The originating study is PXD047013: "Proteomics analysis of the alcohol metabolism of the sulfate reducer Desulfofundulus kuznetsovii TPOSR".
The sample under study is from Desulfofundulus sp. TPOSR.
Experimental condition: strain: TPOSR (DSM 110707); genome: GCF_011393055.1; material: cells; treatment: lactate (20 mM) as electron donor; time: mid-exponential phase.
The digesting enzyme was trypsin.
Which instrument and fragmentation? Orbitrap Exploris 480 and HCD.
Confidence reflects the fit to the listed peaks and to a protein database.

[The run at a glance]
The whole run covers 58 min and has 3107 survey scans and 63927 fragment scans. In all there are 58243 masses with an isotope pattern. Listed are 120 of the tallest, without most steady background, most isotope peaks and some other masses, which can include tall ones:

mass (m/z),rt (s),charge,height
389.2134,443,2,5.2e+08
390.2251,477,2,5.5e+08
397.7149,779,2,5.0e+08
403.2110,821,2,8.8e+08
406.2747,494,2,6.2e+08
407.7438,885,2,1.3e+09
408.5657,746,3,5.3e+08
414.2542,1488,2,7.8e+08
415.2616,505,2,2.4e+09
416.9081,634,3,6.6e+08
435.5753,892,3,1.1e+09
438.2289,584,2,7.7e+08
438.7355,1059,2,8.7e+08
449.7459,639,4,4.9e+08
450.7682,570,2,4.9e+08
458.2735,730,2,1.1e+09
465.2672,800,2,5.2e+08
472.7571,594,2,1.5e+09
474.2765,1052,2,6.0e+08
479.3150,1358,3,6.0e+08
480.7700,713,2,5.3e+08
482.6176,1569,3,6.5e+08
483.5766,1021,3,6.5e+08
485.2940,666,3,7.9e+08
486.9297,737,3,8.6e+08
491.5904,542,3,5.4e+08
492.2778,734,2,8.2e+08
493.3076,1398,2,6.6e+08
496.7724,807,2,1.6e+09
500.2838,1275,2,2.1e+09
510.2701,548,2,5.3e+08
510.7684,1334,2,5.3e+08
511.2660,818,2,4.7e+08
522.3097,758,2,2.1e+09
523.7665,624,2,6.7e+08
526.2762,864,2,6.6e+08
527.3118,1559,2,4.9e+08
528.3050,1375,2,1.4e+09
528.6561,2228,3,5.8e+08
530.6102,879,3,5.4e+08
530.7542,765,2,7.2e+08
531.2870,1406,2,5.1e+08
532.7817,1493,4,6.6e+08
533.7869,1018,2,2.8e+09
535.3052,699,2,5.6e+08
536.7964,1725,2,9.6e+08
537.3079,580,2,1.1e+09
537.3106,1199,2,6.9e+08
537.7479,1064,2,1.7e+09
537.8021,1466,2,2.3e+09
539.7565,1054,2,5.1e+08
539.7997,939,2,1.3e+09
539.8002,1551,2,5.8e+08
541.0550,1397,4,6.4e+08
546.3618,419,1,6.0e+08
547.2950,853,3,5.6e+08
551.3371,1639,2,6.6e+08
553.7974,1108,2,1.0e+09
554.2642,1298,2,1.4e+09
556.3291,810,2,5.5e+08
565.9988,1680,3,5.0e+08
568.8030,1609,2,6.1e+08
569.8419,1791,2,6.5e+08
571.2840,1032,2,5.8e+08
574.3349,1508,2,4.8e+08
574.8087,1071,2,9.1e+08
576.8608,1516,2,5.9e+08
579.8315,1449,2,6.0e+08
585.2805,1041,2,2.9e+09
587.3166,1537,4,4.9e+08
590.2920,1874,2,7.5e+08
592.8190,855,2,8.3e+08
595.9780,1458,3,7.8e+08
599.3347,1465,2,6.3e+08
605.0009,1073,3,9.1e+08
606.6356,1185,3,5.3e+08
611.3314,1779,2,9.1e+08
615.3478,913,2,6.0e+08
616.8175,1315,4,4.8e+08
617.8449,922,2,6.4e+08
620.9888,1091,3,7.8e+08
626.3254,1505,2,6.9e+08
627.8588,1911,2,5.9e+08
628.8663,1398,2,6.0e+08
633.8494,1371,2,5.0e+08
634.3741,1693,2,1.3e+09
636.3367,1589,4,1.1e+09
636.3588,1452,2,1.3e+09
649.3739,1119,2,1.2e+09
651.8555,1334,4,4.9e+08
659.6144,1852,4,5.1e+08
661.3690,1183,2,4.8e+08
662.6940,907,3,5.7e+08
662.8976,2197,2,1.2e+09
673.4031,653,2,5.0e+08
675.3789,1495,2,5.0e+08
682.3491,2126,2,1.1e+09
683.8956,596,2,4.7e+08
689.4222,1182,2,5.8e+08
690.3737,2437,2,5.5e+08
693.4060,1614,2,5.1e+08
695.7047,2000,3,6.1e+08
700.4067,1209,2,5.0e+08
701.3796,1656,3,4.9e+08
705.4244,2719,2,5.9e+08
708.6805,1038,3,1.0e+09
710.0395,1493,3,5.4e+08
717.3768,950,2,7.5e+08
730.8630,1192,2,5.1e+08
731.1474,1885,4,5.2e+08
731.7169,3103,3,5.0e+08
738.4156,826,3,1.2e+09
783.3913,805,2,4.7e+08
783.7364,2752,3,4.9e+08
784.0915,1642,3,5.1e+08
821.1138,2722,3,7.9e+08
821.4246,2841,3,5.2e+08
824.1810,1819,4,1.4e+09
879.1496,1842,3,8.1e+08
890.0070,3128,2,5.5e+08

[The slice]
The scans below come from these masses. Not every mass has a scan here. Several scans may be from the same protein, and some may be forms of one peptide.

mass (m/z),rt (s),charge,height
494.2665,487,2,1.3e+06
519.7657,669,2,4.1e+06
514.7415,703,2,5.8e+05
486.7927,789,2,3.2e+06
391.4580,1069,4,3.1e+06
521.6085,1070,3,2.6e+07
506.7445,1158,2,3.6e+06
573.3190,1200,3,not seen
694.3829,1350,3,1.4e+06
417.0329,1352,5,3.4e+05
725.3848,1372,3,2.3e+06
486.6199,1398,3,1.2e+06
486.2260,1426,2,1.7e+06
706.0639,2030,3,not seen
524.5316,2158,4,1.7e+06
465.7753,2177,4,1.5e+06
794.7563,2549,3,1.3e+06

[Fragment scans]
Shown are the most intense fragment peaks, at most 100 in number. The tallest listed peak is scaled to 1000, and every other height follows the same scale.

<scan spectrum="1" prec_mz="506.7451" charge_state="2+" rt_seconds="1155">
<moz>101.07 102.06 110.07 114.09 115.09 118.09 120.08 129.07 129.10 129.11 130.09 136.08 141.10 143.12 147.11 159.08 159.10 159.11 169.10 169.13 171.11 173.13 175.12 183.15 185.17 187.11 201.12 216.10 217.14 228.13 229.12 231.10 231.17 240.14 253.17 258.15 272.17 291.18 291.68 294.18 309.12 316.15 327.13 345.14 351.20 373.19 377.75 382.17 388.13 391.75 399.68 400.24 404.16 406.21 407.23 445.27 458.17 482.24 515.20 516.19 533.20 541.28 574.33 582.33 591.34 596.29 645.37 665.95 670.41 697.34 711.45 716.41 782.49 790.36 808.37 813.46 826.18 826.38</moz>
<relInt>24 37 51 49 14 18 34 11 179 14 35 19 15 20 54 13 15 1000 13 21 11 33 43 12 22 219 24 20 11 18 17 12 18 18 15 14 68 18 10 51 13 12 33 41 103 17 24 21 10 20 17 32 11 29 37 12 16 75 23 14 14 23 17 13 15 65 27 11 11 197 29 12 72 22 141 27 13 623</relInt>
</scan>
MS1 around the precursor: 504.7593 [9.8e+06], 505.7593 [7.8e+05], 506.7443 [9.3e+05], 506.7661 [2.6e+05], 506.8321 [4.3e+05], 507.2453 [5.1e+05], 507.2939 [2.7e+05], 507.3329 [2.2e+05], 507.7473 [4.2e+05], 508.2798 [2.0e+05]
Best match: SVETNMGFK (99%)
Fragment ions: 102.06 -> imm(E), 120.08 -> imm(F), 129.10 -> y1-H2O, 130.09 -> y1-NH3, 147.11 -> y1, 159.11 -> a2, 169.10 -> b2-H2O, 187.11 -> b2, 201.12 -> int(VE-CO), 216.10 -> int(TN), 229.12 -> int(VE), 231.10 -> int(ET), 294.18 -> y2, 316.15 -> b3, 327.13 -> int(ETN-H2O), 345.14 -> int(ETN), 351.20 -> y3, 404.16 -> int(TNMG), 482.24 -> y4, 596.29 -> y5, 697.34 -> y6, 808.37 -> y7-H2O, 826.38 -> y7

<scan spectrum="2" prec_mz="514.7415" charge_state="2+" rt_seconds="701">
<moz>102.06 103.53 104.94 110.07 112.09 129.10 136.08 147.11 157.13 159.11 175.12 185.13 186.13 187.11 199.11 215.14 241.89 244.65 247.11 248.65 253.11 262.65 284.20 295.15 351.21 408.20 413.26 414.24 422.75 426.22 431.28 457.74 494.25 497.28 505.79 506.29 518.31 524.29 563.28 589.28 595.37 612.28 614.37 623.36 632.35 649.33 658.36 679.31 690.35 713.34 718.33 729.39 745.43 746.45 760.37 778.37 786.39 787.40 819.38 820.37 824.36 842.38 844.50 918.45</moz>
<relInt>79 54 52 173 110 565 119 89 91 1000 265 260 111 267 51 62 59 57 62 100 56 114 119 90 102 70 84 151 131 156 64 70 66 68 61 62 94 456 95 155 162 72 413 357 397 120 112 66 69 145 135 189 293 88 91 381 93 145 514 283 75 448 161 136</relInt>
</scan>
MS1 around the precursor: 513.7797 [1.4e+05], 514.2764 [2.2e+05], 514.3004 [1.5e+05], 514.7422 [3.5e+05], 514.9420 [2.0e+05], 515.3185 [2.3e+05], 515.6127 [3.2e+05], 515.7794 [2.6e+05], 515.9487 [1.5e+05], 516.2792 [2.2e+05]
Against scan 1, the neutral mass is about 15.99 Da heavier. The peaks in common include scan 1's b2, y1 and y3. Moved by the same mass: scan 1's y5 to 612.28, y6 to 713.34, y7 to 842.38.
Best match: SVETNM[+15.9949]GFK (99%)
Fragment ions: 102.06 -> imm(E), 129.10 -> y1-H2O, 147.11 -> y1, 159.11 -> a2, 187.11 -> b2, 351.21 -> y3, 612.28 -> y5, 649.33 -> y6-CH4SO, 713.34 -> y6, 842.38 -> y7
Looks chimeric with: ARAPQVVTEYHNR/3 at m/z 514.27, with 175.12 -> y1, 426.22 -> y3, 524.29 -> b5, 718.33 -> y5, 819.38 -> y6, 918.45 -> y7

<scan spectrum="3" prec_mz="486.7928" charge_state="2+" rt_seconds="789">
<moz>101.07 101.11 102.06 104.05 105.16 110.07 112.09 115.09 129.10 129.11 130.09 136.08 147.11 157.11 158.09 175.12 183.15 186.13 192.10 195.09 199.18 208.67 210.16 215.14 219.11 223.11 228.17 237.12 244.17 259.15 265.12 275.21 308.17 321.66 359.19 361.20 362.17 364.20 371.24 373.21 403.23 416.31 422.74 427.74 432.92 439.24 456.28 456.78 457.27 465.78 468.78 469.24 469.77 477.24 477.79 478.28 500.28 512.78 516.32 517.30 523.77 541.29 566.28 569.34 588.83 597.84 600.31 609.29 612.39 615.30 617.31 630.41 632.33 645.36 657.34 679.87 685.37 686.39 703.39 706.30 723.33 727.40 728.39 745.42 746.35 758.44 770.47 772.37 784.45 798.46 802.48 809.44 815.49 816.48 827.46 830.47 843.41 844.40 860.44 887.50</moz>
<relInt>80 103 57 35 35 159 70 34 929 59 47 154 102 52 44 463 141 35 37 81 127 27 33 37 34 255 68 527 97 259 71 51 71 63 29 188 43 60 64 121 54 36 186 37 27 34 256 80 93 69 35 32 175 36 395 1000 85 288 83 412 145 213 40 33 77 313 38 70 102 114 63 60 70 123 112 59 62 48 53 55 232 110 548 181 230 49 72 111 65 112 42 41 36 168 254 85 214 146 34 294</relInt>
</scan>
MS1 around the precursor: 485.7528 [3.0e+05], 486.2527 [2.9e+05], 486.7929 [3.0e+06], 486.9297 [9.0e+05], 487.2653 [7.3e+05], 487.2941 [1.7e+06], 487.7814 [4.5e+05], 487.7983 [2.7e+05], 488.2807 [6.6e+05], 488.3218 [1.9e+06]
Best match: KVLDRWR (99%)
Fragment ions: 101.11 -> a1, 112.09 -> imm(R-NH3), 129.11 -> imm(R), 157.11 -> y1-H2O, 158.09 -> y1-NH3, 175.12 -> y1, 210.16 -> b2-H2O, 228.17 -> b2, 361.20 -> y2, 364.20 -> y5-H2O++, 373.21 -> y5++, 422.74 -> y6++, 456.28 -> b4, 478.28 -> precursor-NH3++, 500.28 -> y3-NH3, 517.30 -> y3, 612.39 -> b5, 615.30 -> y4-NH3, 632.33 -> y4, 727.40 -> y5-H2O, 728.39 -> y5-NH3, 745.42 -> y5, 770.47 -> a6, 798.46 -> b6, 827.46 -> y6-NH3
Looks chimeric with: TYIGHGGKEIVER/3 at m/z 486.93, with 265.12 -> b2, 403.23 -> y3, 516.32 -> y4, 830.47 -> y7, 887.50 -> y8

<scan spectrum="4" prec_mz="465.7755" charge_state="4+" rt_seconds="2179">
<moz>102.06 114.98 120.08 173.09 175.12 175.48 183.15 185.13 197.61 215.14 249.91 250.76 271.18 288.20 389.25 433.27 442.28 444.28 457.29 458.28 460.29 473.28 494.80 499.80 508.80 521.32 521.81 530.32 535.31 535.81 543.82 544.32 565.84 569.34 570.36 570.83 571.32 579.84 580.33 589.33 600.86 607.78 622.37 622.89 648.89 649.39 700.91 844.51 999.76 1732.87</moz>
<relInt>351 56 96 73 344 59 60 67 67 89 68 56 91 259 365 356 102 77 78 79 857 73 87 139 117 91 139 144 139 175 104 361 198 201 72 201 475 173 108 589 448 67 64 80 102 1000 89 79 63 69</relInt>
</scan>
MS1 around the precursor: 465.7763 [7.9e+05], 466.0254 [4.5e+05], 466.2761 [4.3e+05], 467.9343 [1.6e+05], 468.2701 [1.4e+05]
Best match: AIRIDKFTAAALEATLR (99%)
Fragment ions: 102.06 -> imm(E), 120.08 -> imm(F), 173.09 -> int(TA), 175.12 -> y1, 185.13 -> b2, 215.14 -> int(TL), 271.18 -> y2-NH3, 288.20 -> y2, 389.25 -> y3, 442.28 -> y4-H2O, 460.29 -> y4, 473.28 -> b8++, 499.80 -> b9-H2O++, 508.80 -> b9++, 535.31 -> b10-H2O++, 535.81 -> b10-NH3++, 544.32 -> b10++, 569.34 -> b5, 570.83 -> b11-H2O++, 571.32 -> y5-H2O, 579.84 -> b11++, 589.33 -> y5, 700.91 -> b13++, 844.51 -> b7

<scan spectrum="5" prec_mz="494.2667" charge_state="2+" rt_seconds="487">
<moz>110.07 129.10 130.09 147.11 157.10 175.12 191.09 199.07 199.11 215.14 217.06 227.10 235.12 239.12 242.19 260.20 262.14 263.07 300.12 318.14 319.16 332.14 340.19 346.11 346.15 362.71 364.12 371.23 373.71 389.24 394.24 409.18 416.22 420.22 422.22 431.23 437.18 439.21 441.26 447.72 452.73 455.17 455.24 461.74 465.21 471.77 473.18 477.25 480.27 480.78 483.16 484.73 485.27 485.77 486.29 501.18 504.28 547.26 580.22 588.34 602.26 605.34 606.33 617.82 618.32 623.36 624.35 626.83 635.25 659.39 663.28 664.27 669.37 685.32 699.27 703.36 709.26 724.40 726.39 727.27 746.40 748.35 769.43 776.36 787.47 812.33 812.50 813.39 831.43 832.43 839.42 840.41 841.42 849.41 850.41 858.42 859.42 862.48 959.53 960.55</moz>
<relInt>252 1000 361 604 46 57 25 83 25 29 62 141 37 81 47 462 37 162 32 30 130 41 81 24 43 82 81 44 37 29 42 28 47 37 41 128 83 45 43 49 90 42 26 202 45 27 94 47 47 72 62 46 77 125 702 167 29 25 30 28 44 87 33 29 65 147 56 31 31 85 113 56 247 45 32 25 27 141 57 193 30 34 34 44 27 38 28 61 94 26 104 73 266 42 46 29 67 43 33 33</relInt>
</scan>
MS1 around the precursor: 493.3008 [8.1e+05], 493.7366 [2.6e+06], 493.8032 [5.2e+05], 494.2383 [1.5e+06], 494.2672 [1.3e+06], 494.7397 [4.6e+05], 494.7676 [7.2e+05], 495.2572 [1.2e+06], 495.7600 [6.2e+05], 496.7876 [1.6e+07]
Best match: GVQRLDGDK (98%)
Fragment ions: 129.10 -> a2, 130.09 -> y1-NH3, 147.11 -> y1, 157.10 -> b2, 262.14 -> y2, 319.16 -> y3, 416.22 -> y7++, 441.26 -> b4, 485.27 -> precursor-H2O++, 669.37 -> b6, 726.39 -> b7, 831.43 -> y7, 841.42 -> b8
Looks chimeric with: M[+15.9949]DTHPEIK/2 at m/z 493.74, with 260.20 -> y2, 263.07 -> b2, 364.12 -> b3, 389.24 -> y3, 486.29 -> y4, 501.18 -> b4, 724.40 -> y6, 727.27 -> b6, 839.42 -> y7

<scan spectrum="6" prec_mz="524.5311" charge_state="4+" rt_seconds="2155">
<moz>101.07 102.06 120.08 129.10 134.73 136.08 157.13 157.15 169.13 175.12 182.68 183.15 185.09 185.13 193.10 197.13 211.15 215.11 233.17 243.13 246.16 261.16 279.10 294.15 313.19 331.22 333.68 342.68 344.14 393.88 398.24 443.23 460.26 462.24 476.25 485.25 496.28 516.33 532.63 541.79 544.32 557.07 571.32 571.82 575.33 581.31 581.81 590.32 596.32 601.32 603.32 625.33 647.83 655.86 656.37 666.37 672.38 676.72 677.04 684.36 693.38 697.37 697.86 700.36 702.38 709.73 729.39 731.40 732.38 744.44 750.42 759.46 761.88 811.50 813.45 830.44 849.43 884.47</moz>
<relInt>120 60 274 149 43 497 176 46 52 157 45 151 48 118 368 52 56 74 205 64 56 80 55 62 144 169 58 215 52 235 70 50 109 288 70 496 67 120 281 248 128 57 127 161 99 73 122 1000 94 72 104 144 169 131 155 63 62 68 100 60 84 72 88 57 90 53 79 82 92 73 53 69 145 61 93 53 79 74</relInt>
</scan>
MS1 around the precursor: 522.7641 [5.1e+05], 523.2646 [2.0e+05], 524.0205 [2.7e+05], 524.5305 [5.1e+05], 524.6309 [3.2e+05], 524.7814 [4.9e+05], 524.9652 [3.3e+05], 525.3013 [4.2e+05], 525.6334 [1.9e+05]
Best match: ALQFLEVDPLGLDHTDRR (99%)
Fragment ions: 101.07 -> imm(Q), 102.06 -> imm(E), 120.08 -> imm(F), 157.13 -> a2, 175.12 -> y1, 183.15 -> int(PL-CO), 185.13 -> b2, 211.15 -> int(PL), 215.11 -> int(VD), 233.17 -> int(FL-CO), 243.13 -> int(LE), 261.16 -> int(FL), 313.19 -> b3, 331.22 -> y2, 333.68 -> y5-H2O++, 342.68 -> y5++, 393.88 -> y10+++, 443.23 -> b4-NH3, 460.26 -> b4, 476.25 -> y8-H2O++, 485.25 -> y8++, 541.79 -> y9++, 581.31 -> y10-H2O++, 581.81 -> y10-NH3++, 590.32 -> y10++, 647.83 -> y11++, 684.36 -> y5, 697.37 -> y12++, 697.86 -> y12++ 13C, 702.38 -> b6, 761.88 -> y13++

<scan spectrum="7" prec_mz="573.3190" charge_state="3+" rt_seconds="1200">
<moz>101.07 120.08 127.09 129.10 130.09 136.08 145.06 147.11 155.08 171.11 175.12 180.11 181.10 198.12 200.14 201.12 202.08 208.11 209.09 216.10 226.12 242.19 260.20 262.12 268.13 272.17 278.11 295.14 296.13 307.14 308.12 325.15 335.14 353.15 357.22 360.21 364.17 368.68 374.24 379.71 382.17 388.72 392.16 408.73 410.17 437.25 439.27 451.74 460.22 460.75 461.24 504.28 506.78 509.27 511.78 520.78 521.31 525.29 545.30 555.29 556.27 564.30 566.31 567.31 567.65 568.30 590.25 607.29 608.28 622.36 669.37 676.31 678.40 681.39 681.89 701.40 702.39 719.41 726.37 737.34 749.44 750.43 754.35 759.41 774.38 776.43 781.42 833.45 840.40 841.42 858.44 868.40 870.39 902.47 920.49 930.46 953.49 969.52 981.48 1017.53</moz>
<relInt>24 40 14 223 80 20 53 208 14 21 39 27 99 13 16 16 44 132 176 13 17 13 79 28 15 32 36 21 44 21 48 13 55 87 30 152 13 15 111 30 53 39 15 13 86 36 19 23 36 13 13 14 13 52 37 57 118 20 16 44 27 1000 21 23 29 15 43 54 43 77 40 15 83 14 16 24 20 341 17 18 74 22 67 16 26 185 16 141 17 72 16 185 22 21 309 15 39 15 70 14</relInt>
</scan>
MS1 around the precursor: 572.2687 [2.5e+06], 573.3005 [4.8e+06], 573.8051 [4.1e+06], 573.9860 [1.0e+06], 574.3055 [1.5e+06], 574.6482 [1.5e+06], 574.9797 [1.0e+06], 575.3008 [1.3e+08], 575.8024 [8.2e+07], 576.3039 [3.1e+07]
Compared with scan 5, this peptide measures about 730.42 Da heavier. Shared peaks include scan 5's b6 and b8. Moved by the same mass, divided by the ion's charge: scan 5's y7++ to 781.42 (y13++ here).
Best match: GVQRLDGDKALQYVR (90%)
Fragment ions: 101.07 -> imm(Q), 129.10 -> a2, 136.08 -> imm(Y), 175.12 -> y1, 268.13 -> b3-NH3, 437.25 -> y3, 439.27 -> y7++, 511.78 -> b10-H2O++, 520.78 -> b10++, 525.29 -> y9++, 567.31 -> precursor-H2O+++, 567.65 -> precursor-NH3+++, 669.37 -> b6, 678.40 -> y5, 749.44 -> y6, 781.42 -> y13++, 841.42 -> b8, 969.52 -> b9
Looks chimeric with: QPSGGPTFNIK/2 at m/z 573.30, with 147.11 -> y1, 226.12 -> b2, 260.20 -> y2, 374.24 -> y3, 521.31 -> y4, 622.36 -> y5, 719.41 -> y6, 776.43 -> y7, 833.45 -> y8, 920.49 -> y9

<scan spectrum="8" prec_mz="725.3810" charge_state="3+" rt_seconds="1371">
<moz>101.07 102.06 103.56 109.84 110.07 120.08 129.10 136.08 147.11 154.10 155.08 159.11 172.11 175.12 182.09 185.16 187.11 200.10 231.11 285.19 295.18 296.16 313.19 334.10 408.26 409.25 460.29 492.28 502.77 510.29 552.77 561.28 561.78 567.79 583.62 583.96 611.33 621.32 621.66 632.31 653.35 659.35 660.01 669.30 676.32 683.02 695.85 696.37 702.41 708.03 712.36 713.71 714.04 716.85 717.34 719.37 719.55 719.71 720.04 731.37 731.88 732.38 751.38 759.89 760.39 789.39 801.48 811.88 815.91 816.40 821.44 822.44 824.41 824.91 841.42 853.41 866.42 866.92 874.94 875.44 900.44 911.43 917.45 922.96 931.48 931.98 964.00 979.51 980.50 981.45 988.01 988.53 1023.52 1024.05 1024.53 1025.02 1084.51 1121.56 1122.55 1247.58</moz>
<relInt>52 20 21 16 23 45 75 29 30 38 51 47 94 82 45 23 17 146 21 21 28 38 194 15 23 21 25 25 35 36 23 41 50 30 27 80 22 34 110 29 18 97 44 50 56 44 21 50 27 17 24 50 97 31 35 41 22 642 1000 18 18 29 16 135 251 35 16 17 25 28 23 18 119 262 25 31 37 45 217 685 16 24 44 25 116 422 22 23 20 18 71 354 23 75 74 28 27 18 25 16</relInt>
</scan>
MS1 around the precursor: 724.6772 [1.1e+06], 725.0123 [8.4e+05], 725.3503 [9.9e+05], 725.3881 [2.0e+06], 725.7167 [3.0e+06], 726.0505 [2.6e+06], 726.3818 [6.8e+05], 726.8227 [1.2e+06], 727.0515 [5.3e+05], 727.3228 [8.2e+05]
Best match: QALLTEGAKEEMGRAEITAR (99%)
Fragment ions: 101.07 -> a1, 102.06 -> imm(E), 172.11 -> a2, 175.12 -> y1, 182.09 -> b2-H2O, 200.10 -> b2, 285.19 -> a3, 295.18 -> b3-H2O, 296.16 -> b3-NH3, 313.19 -> b3, 408.26 -> b4-H2O, 409.25 -> b4-NH3, 460.29 -> y4, 502.77 -> y9++, 510.29 -> b5-NH3, 621.32 -> y17+++, 695.85 -> y12++, 696.37 -> b7-NH3, 719.37 -> precursor-H2O+++, 719.71 -> precursor-NH3+++, 720.04 -> precursor-NH3+++ 13C, 731.37 -> y13++, 751.38 -> y14-NH3++, 759.89 -> y14++, 815.91 -> y15-NH3++, 816.40 -> y15-NH3++ 13C, 824.41 -> y15++, 866.42 -> y16-NH3++, 866.92 -> y16-NH3++ 13C, 874.94 -> y16++, 922.96 -> y17-NH3++, 931.48 -> y17++, 979.51 -> y18-NH3++, 988.01 -> y18++, 1023.52 -> y19++, 1024.53 -> b10-NH3

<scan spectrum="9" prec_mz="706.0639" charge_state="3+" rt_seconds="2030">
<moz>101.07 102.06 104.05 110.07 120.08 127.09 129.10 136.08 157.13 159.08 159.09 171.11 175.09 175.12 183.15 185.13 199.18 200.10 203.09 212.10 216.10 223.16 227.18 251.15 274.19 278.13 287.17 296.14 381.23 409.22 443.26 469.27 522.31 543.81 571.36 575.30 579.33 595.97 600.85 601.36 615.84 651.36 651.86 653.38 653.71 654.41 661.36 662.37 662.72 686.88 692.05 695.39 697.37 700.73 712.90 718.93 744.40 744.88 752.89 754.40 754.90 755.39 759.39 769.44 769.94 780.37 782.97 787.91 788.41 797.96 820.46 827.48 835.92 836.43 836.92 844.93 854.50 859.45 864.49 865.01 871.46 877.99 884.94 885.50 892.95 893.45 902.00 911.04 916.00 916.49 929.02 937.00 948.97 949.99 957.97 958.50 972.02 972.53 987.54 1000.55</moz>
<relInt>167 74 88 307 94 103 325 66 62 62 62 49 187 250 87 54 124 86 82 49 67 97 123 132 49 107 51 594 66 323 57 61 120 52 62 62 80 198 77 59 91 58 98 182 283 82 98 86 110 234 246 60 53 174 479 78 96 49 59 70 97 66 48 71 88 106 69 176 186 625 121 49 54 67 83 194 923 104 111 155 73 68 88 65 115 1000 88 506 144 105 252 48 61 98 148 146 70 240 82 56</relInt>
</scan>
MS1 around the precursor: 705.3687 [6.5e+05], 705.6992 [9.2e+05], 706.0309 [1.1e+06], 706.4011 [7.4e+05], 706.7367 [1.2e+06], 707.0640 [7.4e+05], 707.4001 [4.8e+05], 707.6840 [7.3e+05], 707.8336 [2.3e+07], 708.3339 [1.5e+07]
Best match: SAHILGIPIEAEGALEIARR (90%)
Fragment ions: 102.06 -> imm(E), 110.07 -> imm(H), 159.08 -> b2, 175.12 -> y1, 278.13 -> b3-H2O, 296.14 -> b3, 381.23 -> a4, 409.22 -> b4, 443.26 -> y8++, 522.31 -> b5, 579.33 -> b6, 653.38 -> y18+++, 653.71 -> y18+++ 13C, 712.90 -> y13++, 769.44 -> y14++, 769.94 -> y14++ 13C, 797.96 -> y15++, 854.50 -> y16++, 911.04 -> y17++

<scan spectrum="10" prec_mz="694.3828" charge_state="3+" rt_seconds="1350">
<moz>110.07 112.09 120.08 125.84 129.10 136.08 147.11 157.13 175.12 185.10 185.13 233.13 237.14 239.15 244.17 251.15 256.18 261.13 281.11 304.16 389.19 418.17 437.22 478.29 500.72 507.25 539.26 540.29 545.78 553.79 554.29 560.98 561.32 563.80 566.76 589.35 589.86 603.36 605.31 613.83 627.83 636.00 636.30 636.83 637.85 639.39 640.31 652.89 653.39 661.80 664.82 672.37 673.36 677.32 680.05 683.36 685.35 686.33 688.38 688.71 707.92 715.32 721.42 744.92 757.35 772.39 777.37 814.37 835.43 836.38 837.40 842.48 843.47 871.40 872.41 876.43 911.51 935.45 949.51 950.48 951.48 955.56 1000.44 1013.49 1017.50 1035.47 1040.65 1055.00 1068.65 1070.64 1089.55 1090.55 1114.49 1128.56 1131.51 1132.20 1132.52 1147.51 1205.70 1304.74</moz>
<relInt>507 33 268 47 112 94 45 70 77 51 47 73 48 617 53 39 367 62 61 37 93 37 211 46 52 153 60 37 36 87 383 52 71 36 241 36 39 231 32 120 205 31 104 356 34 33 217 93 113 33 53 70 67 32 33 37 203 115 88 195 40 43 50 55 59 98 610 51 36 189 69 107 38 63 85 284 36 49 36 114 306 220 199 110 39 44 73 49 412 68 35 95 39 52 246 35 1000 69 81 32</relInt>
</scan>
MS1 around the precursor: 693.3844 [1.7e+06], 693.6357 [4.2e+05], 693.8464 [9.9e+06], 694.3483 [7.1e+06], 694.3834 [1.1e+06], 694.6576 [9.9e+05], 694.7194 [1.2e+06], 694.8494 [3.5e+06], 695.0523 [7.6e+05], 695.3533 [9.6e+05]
Best match: AITDRTALLLHVHTSNYR (99%)
Fragment ions: 110.07 -> imm(H), 112.09 -> imm(R-NH3), 136.08 -> imm(Y), 157.13 -> a2, 175.12 -> y1, 185.13 -> b2, 261.13 -> y4-H2O++, 389.19 -> y6++, 478.29 -> b9++, 507.25 -> y8++, 539.26 -> y4, 563.80 -> y9++, 603.36 -> b11++, 640.31 -> y5, 652.89 -> b12++, 653.39 -> b12++ 13C, 688.38 -> precursor-H2O+++, 688.71 -> precursor-NH3+++, 721.42 -> b13++, 777.37 -> y6, 842.48 -> b8, 876.43 -> y7, 955.56 -> b9, 1013.49 -> y8, 1040.65 -> a10, 1068.65 -> b10, 1205.70 -> b11

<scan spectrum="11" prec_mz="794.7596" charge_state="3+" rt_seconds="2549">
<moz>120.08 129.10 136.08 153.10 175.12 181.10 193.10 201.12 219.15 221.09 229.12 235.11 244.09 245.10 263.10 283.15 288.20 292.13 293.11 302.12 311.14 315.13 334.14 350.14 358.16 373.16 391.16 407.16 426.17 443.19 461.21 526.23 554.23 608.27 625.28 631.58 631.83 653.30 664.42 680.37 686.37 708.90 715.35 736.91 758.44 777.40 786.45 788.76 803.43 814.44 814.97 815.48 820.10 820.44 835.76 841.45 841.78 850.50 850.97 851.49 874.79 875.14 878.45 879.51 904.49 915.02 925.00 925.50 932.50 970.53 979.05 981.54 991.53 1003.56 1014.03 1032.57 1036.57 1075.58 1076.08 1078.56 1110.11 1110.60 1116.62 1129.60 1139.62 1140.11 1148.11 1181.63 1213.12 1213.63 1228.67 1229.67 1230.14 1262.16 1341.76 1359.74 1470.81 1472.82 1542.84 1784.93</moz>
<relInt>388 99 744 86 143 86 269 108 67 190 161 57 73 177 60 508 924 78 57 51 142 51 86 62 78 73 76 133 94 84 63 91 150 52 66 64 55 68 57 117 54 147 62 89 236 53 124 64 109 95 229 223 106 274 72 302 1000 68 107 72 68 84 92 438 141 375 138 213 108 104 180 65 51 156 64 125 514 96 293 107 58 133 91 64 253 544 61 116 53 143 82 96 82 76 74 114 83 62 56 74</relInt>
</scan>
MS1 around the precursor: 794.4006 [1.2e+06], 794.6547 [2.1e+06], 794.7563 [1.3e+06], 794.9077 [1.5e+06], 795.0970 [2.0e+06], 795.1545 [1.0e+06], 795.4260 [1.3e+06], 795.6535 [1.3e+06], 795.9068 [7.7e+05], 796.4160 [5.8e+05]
Best match: YFDQAEIVTQTLPGRFLDLR (99%)
Fragment ions: 120.08 -> imm(F), 136.08 -> imm(Y), 175.12 -> y1, 283.15 -> a2, 288.20 -> y2, 311.14 -> b2, 315.13 -> int(DQA), 391.16 -> int(FDQ), 426.17 -> b3, 526.23 -> a4, 554.23 -> b4, 686.37 -> int(PGRFLD), 708.90 -> y12++, 758.44 -> y13++, 788.76 -> precursor-H2O+++, 814.97 -> y14++, 879.51 -> y15++, 915.02 -> y16++, 970.53 -> y17-NH3++, 979.05 -> y17++, 1036.57 -> y18++, 1110.11 -> y19++
Looks chimeric with: GYADFVPM[+15.9949]GASTIPLRGSEDIMWTIKFR/4 at m/z 794.40, with 221.09 -> b2, 292.13 -> b3, 407.16 -> b4, 653.30 -> b6, 850.50 -> y6, 981.54 -> y7

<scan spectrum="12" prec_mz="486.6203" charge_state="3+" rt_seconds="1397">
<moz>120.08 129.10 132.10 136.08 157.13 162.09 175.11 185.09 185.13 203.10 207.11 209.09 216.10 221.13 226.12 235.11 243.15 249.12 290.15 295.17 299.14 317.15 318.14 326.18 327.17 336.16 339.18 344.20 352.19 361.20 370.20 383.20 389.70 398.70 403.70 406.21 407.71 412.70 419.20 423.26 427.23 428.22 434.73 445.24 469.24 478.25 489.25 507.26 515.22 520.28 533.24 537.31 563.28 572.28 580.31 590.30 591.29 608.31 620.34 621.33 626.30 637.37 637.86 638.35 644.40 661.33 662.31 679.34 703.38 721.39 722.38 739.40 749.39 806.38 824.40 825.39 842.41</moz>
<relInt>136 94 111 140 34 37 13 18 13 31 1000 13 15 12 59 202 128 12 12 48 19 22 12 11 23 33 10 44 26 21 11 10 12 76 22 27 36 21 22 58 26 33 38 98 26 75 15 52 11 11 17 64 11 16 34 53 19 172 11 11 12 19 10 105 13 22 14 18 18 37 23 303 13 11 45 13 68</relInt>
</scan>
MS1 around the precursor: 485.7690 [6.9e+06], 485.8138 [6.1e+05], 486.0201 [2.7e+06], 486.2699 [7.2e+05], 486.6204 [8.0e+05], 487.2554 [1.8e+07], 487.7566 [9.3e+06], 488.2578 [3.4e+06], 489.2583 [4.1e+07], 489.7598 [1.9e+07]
Best match: ALAAEVMKPSTLVK (60%)
Fragment ions: 129.10 -> y1-H2O, 157.13 -> a2, 185.13 -> b2, 537.31 -> b6-H2O, 637.37 -> y12++, 644.40 -> y6

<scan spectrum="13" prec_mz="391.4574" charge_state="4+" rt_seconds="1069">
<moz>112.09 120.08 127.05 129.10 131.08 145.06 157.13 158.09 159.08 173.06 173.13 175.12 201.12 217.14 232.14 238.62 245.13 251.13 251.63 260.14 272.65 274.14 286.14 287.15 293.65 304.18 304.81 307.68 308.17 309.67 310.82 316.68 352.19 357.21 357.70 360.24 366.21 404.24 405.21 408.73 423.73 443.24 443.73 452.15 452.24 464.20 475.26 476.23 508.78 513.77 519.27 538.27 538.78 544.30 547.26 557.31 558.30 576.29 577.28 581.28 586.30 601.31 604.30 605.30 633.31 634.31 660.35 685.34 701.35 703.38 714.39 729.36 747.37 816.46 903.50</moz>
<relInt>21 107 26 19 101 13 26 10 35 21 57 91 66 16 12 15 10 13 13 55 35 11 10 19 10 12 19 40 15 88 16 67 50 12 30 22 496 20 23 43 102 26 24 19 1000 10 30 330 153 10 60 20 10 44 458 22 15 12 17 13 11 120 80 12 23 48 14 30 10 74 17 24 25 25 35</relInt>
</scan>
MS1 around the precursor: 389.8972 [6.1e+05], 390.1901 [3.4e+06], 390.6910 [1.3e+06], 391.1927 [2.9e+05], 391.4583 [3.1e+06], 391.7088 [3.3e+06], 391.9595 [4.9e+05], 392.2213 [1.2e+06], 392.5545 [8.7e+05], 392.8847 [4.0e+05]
Best match: FRGDALGDIGRTER (99%)
Fragment ions: 112.09 -> imm(R-NH3), 120.08 -> imm(F), 145.06 -> int(GD-CO), 158.09 -> y1-NH3, 173.06 -> int(GD), 175.12 -> y1, 238.62 -> b4++, 272.65 -> y4-NH3++, 274.14 -> b5++, 287.15 -> b2-NH3, 304.18 -> b2, 309.67 -> y5++, 357.21 -> y6-H2O++, 357.70 -> y6-NH3++, 366.21 -> y6++, 405.21 -> y3, 423.73 -> y7++, 443.24 -> y8-H2O++, 443.73 -> y8-NH3++, 452.24 -> y8++, 476.23 -> b4, 508.78 -> y9++, 519.27 -> a5, 544.30 -> y10++, 547.26 -> b5, 601.31 -> y5-NH3, 660.35 -> b6, 714.39 -> y6-NH3

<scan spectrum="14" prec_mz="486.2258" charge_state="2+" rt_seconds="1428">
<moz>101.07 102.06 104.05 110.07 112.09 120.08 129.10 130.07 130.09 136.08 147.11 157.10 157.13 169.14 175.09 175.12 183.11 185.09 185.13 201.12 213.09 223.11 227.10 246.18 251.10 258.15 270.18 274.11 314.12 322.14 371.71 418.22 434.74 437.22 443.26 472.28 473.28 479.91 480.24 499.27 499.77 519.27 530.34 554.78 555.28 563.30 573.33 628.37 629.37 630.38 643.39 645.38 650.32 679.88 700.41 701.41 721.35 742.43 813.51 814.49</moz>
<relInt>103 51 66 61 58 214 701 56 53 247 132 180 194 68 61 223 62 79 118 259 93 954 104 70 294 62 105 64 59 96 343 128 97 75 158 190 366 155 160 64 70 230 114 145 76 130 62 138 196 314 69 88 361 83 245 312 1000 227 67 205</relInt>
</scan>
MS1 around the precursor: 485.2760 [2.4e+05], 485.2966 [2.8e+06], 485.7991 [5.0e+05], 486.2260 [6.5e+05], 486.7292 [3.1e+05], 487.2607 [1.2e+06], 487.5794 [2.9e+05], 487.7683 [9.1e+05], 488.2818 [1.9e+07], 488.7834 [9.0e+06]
Best match: SYAMTGWR (99%)
Fragment ions: 104.05 -> imm(M), 112.09 -> imm(R-NH3), 136.08 -> imm(Y), 175.12 -> y1, 223.11 -> a2, 251.10 -> b2, 322.14 -> b3, 418.22 -> y3, 519.27 -> y4, 650.32 -> y5, 721.35 -> y6

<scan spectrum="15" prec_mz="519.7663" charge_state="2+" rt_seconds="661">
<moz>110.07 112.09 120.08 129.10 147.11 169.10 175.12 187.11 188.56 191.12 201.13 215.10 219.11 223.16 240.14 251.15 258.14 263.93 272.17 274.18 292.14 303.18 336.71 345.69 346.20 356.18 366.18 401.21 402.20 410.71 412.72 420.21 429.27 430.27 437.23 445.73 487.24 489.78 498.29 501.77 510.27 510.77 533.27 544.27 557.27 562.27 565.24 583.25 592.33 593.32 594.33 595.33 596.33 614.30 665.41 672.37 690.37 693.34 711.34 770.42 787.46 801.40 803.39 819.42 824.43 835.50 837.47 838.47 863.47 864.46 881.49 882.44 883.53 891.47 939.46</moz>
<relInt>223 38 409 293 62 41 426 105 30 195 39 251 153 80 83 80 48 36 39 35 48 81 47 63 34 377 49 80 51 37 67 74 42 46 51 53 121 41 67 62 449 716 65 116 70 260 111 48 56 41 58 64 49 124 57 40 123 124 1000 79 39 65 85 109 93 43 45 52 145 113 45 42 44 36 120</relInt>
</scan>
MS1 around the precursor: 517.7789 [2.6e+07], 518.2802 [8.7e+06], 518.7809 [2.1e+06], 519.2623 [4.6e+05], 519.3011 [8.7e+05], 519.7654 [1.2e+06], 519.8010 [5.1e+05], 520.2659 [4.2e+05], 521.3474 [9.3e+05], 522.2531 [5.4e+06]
Best match: VDIPGHGTDK (99%)
Fragment ions: 110.07 -> imm(H), 129.10 -> y1-H2O, 147.11 -> y1, 187.11 -> a2, 215.10 -> b2, 292.14 -> int(PGH), 356.18 -> y7++, 402.20 -> y4-H2O, 412.72 -> y8++, 420.21 -> y4, 557.27 -> y5, 565.24 -> int(PGHGTD), 614.30 -> y6, 693.34 -> y7-H2O, 711.34 -> y7, 824.43 -> y8, 939.46 -> y9

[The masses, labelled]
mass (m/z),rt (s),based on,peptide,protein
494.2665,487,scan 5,GVQRLDGDK,"Transcriptional attenuator, LytR family (A0A1M6I0U6)"
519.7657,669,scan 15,VDIPGHGTDK,"Transcriptional attenuator, LytR family (A0A1M6I0U6)"
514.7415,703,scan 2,SVETNM[+15.9949]GFK,"Transcriptional attenuator, LytR family (A0A1M6I0U6)"
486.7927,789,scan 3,KVLDRWR,selA
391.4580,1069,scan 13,FRGDALGDIGRTER,"Transcriptional attenuator, LytR family (A0A1M6I0U6)"
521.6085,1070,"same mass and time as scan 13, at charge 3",FRGDALGDIGRTER,"Transcriptional attenuator, LytR family (A0A1M6I0U6)"
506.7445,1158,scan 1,SVETNMGFK,"Transcriptional attenuator, LytR family (A0A1M6I0U6)"
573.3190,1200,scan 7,GVQRLDGDKALQYVR,"Transcriptional attenuator, LytR family (A0A1M6I0U6)"
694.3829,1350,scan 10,AITDRTALLLHVHTSNYR,selA
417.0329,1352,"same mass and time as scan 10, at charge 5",AITDRTALLLHVHTSNYR,selA
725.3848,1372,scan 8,QALLTEGAKEEMGRAEITAR,selA
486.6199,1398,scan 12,ALAAEVMKPSTLVK (uncertain),"Transcriptional attenuator, LytR family (A0A1M6I0U6), if the peptide is right"
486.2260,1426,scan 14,SYAMTGWR,Aminotransferase (A0A1M6KAC3)
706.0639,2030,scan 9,SAHILGIPIEAEGALEIARR,ruvB
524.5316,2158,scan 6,ALQFLEVDPLGLDHTDRR,ruvB
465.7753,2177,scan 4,AIRIDKFTAAALEATLR,selA
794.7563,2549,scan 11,YFDQAEIVTQTLPGRFLDLR,"Transcriptional attenuator, LytR family (A0A1M6I0U6)"

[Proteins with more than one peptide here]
- Scans 1, 2, 5, 7, 11, 13 and 15: 6 peptides of Transcriptional attenuator, LytR family (SAMN02745219_02173, A0A1M6I0U6, Desulfofundulus thermosubterraneus). These scans cover residues 75-84, 156-184, 215-223 and 234-253 of its 414 residues. Scan 12 may belong here too.
- Scans 3, 4, 8 and 10: 4 peptides of L-seryl-tRNA(Sec) selenium transferase (selA, A0A1M6J5Z7, Desulfofundulus thermosubterraneus). These scans cover residues 40-66, 217-234 and 326-342 of its 475 residues.
- Scans 6 and 9: 2 peptides of Holliday junction branch migration complex subunit RuvB (ruvB, A0A1M6H730, Desulfofundulus thermosubterraneus). These scans cover residues 194-213 and 248-265 of its 340 residues.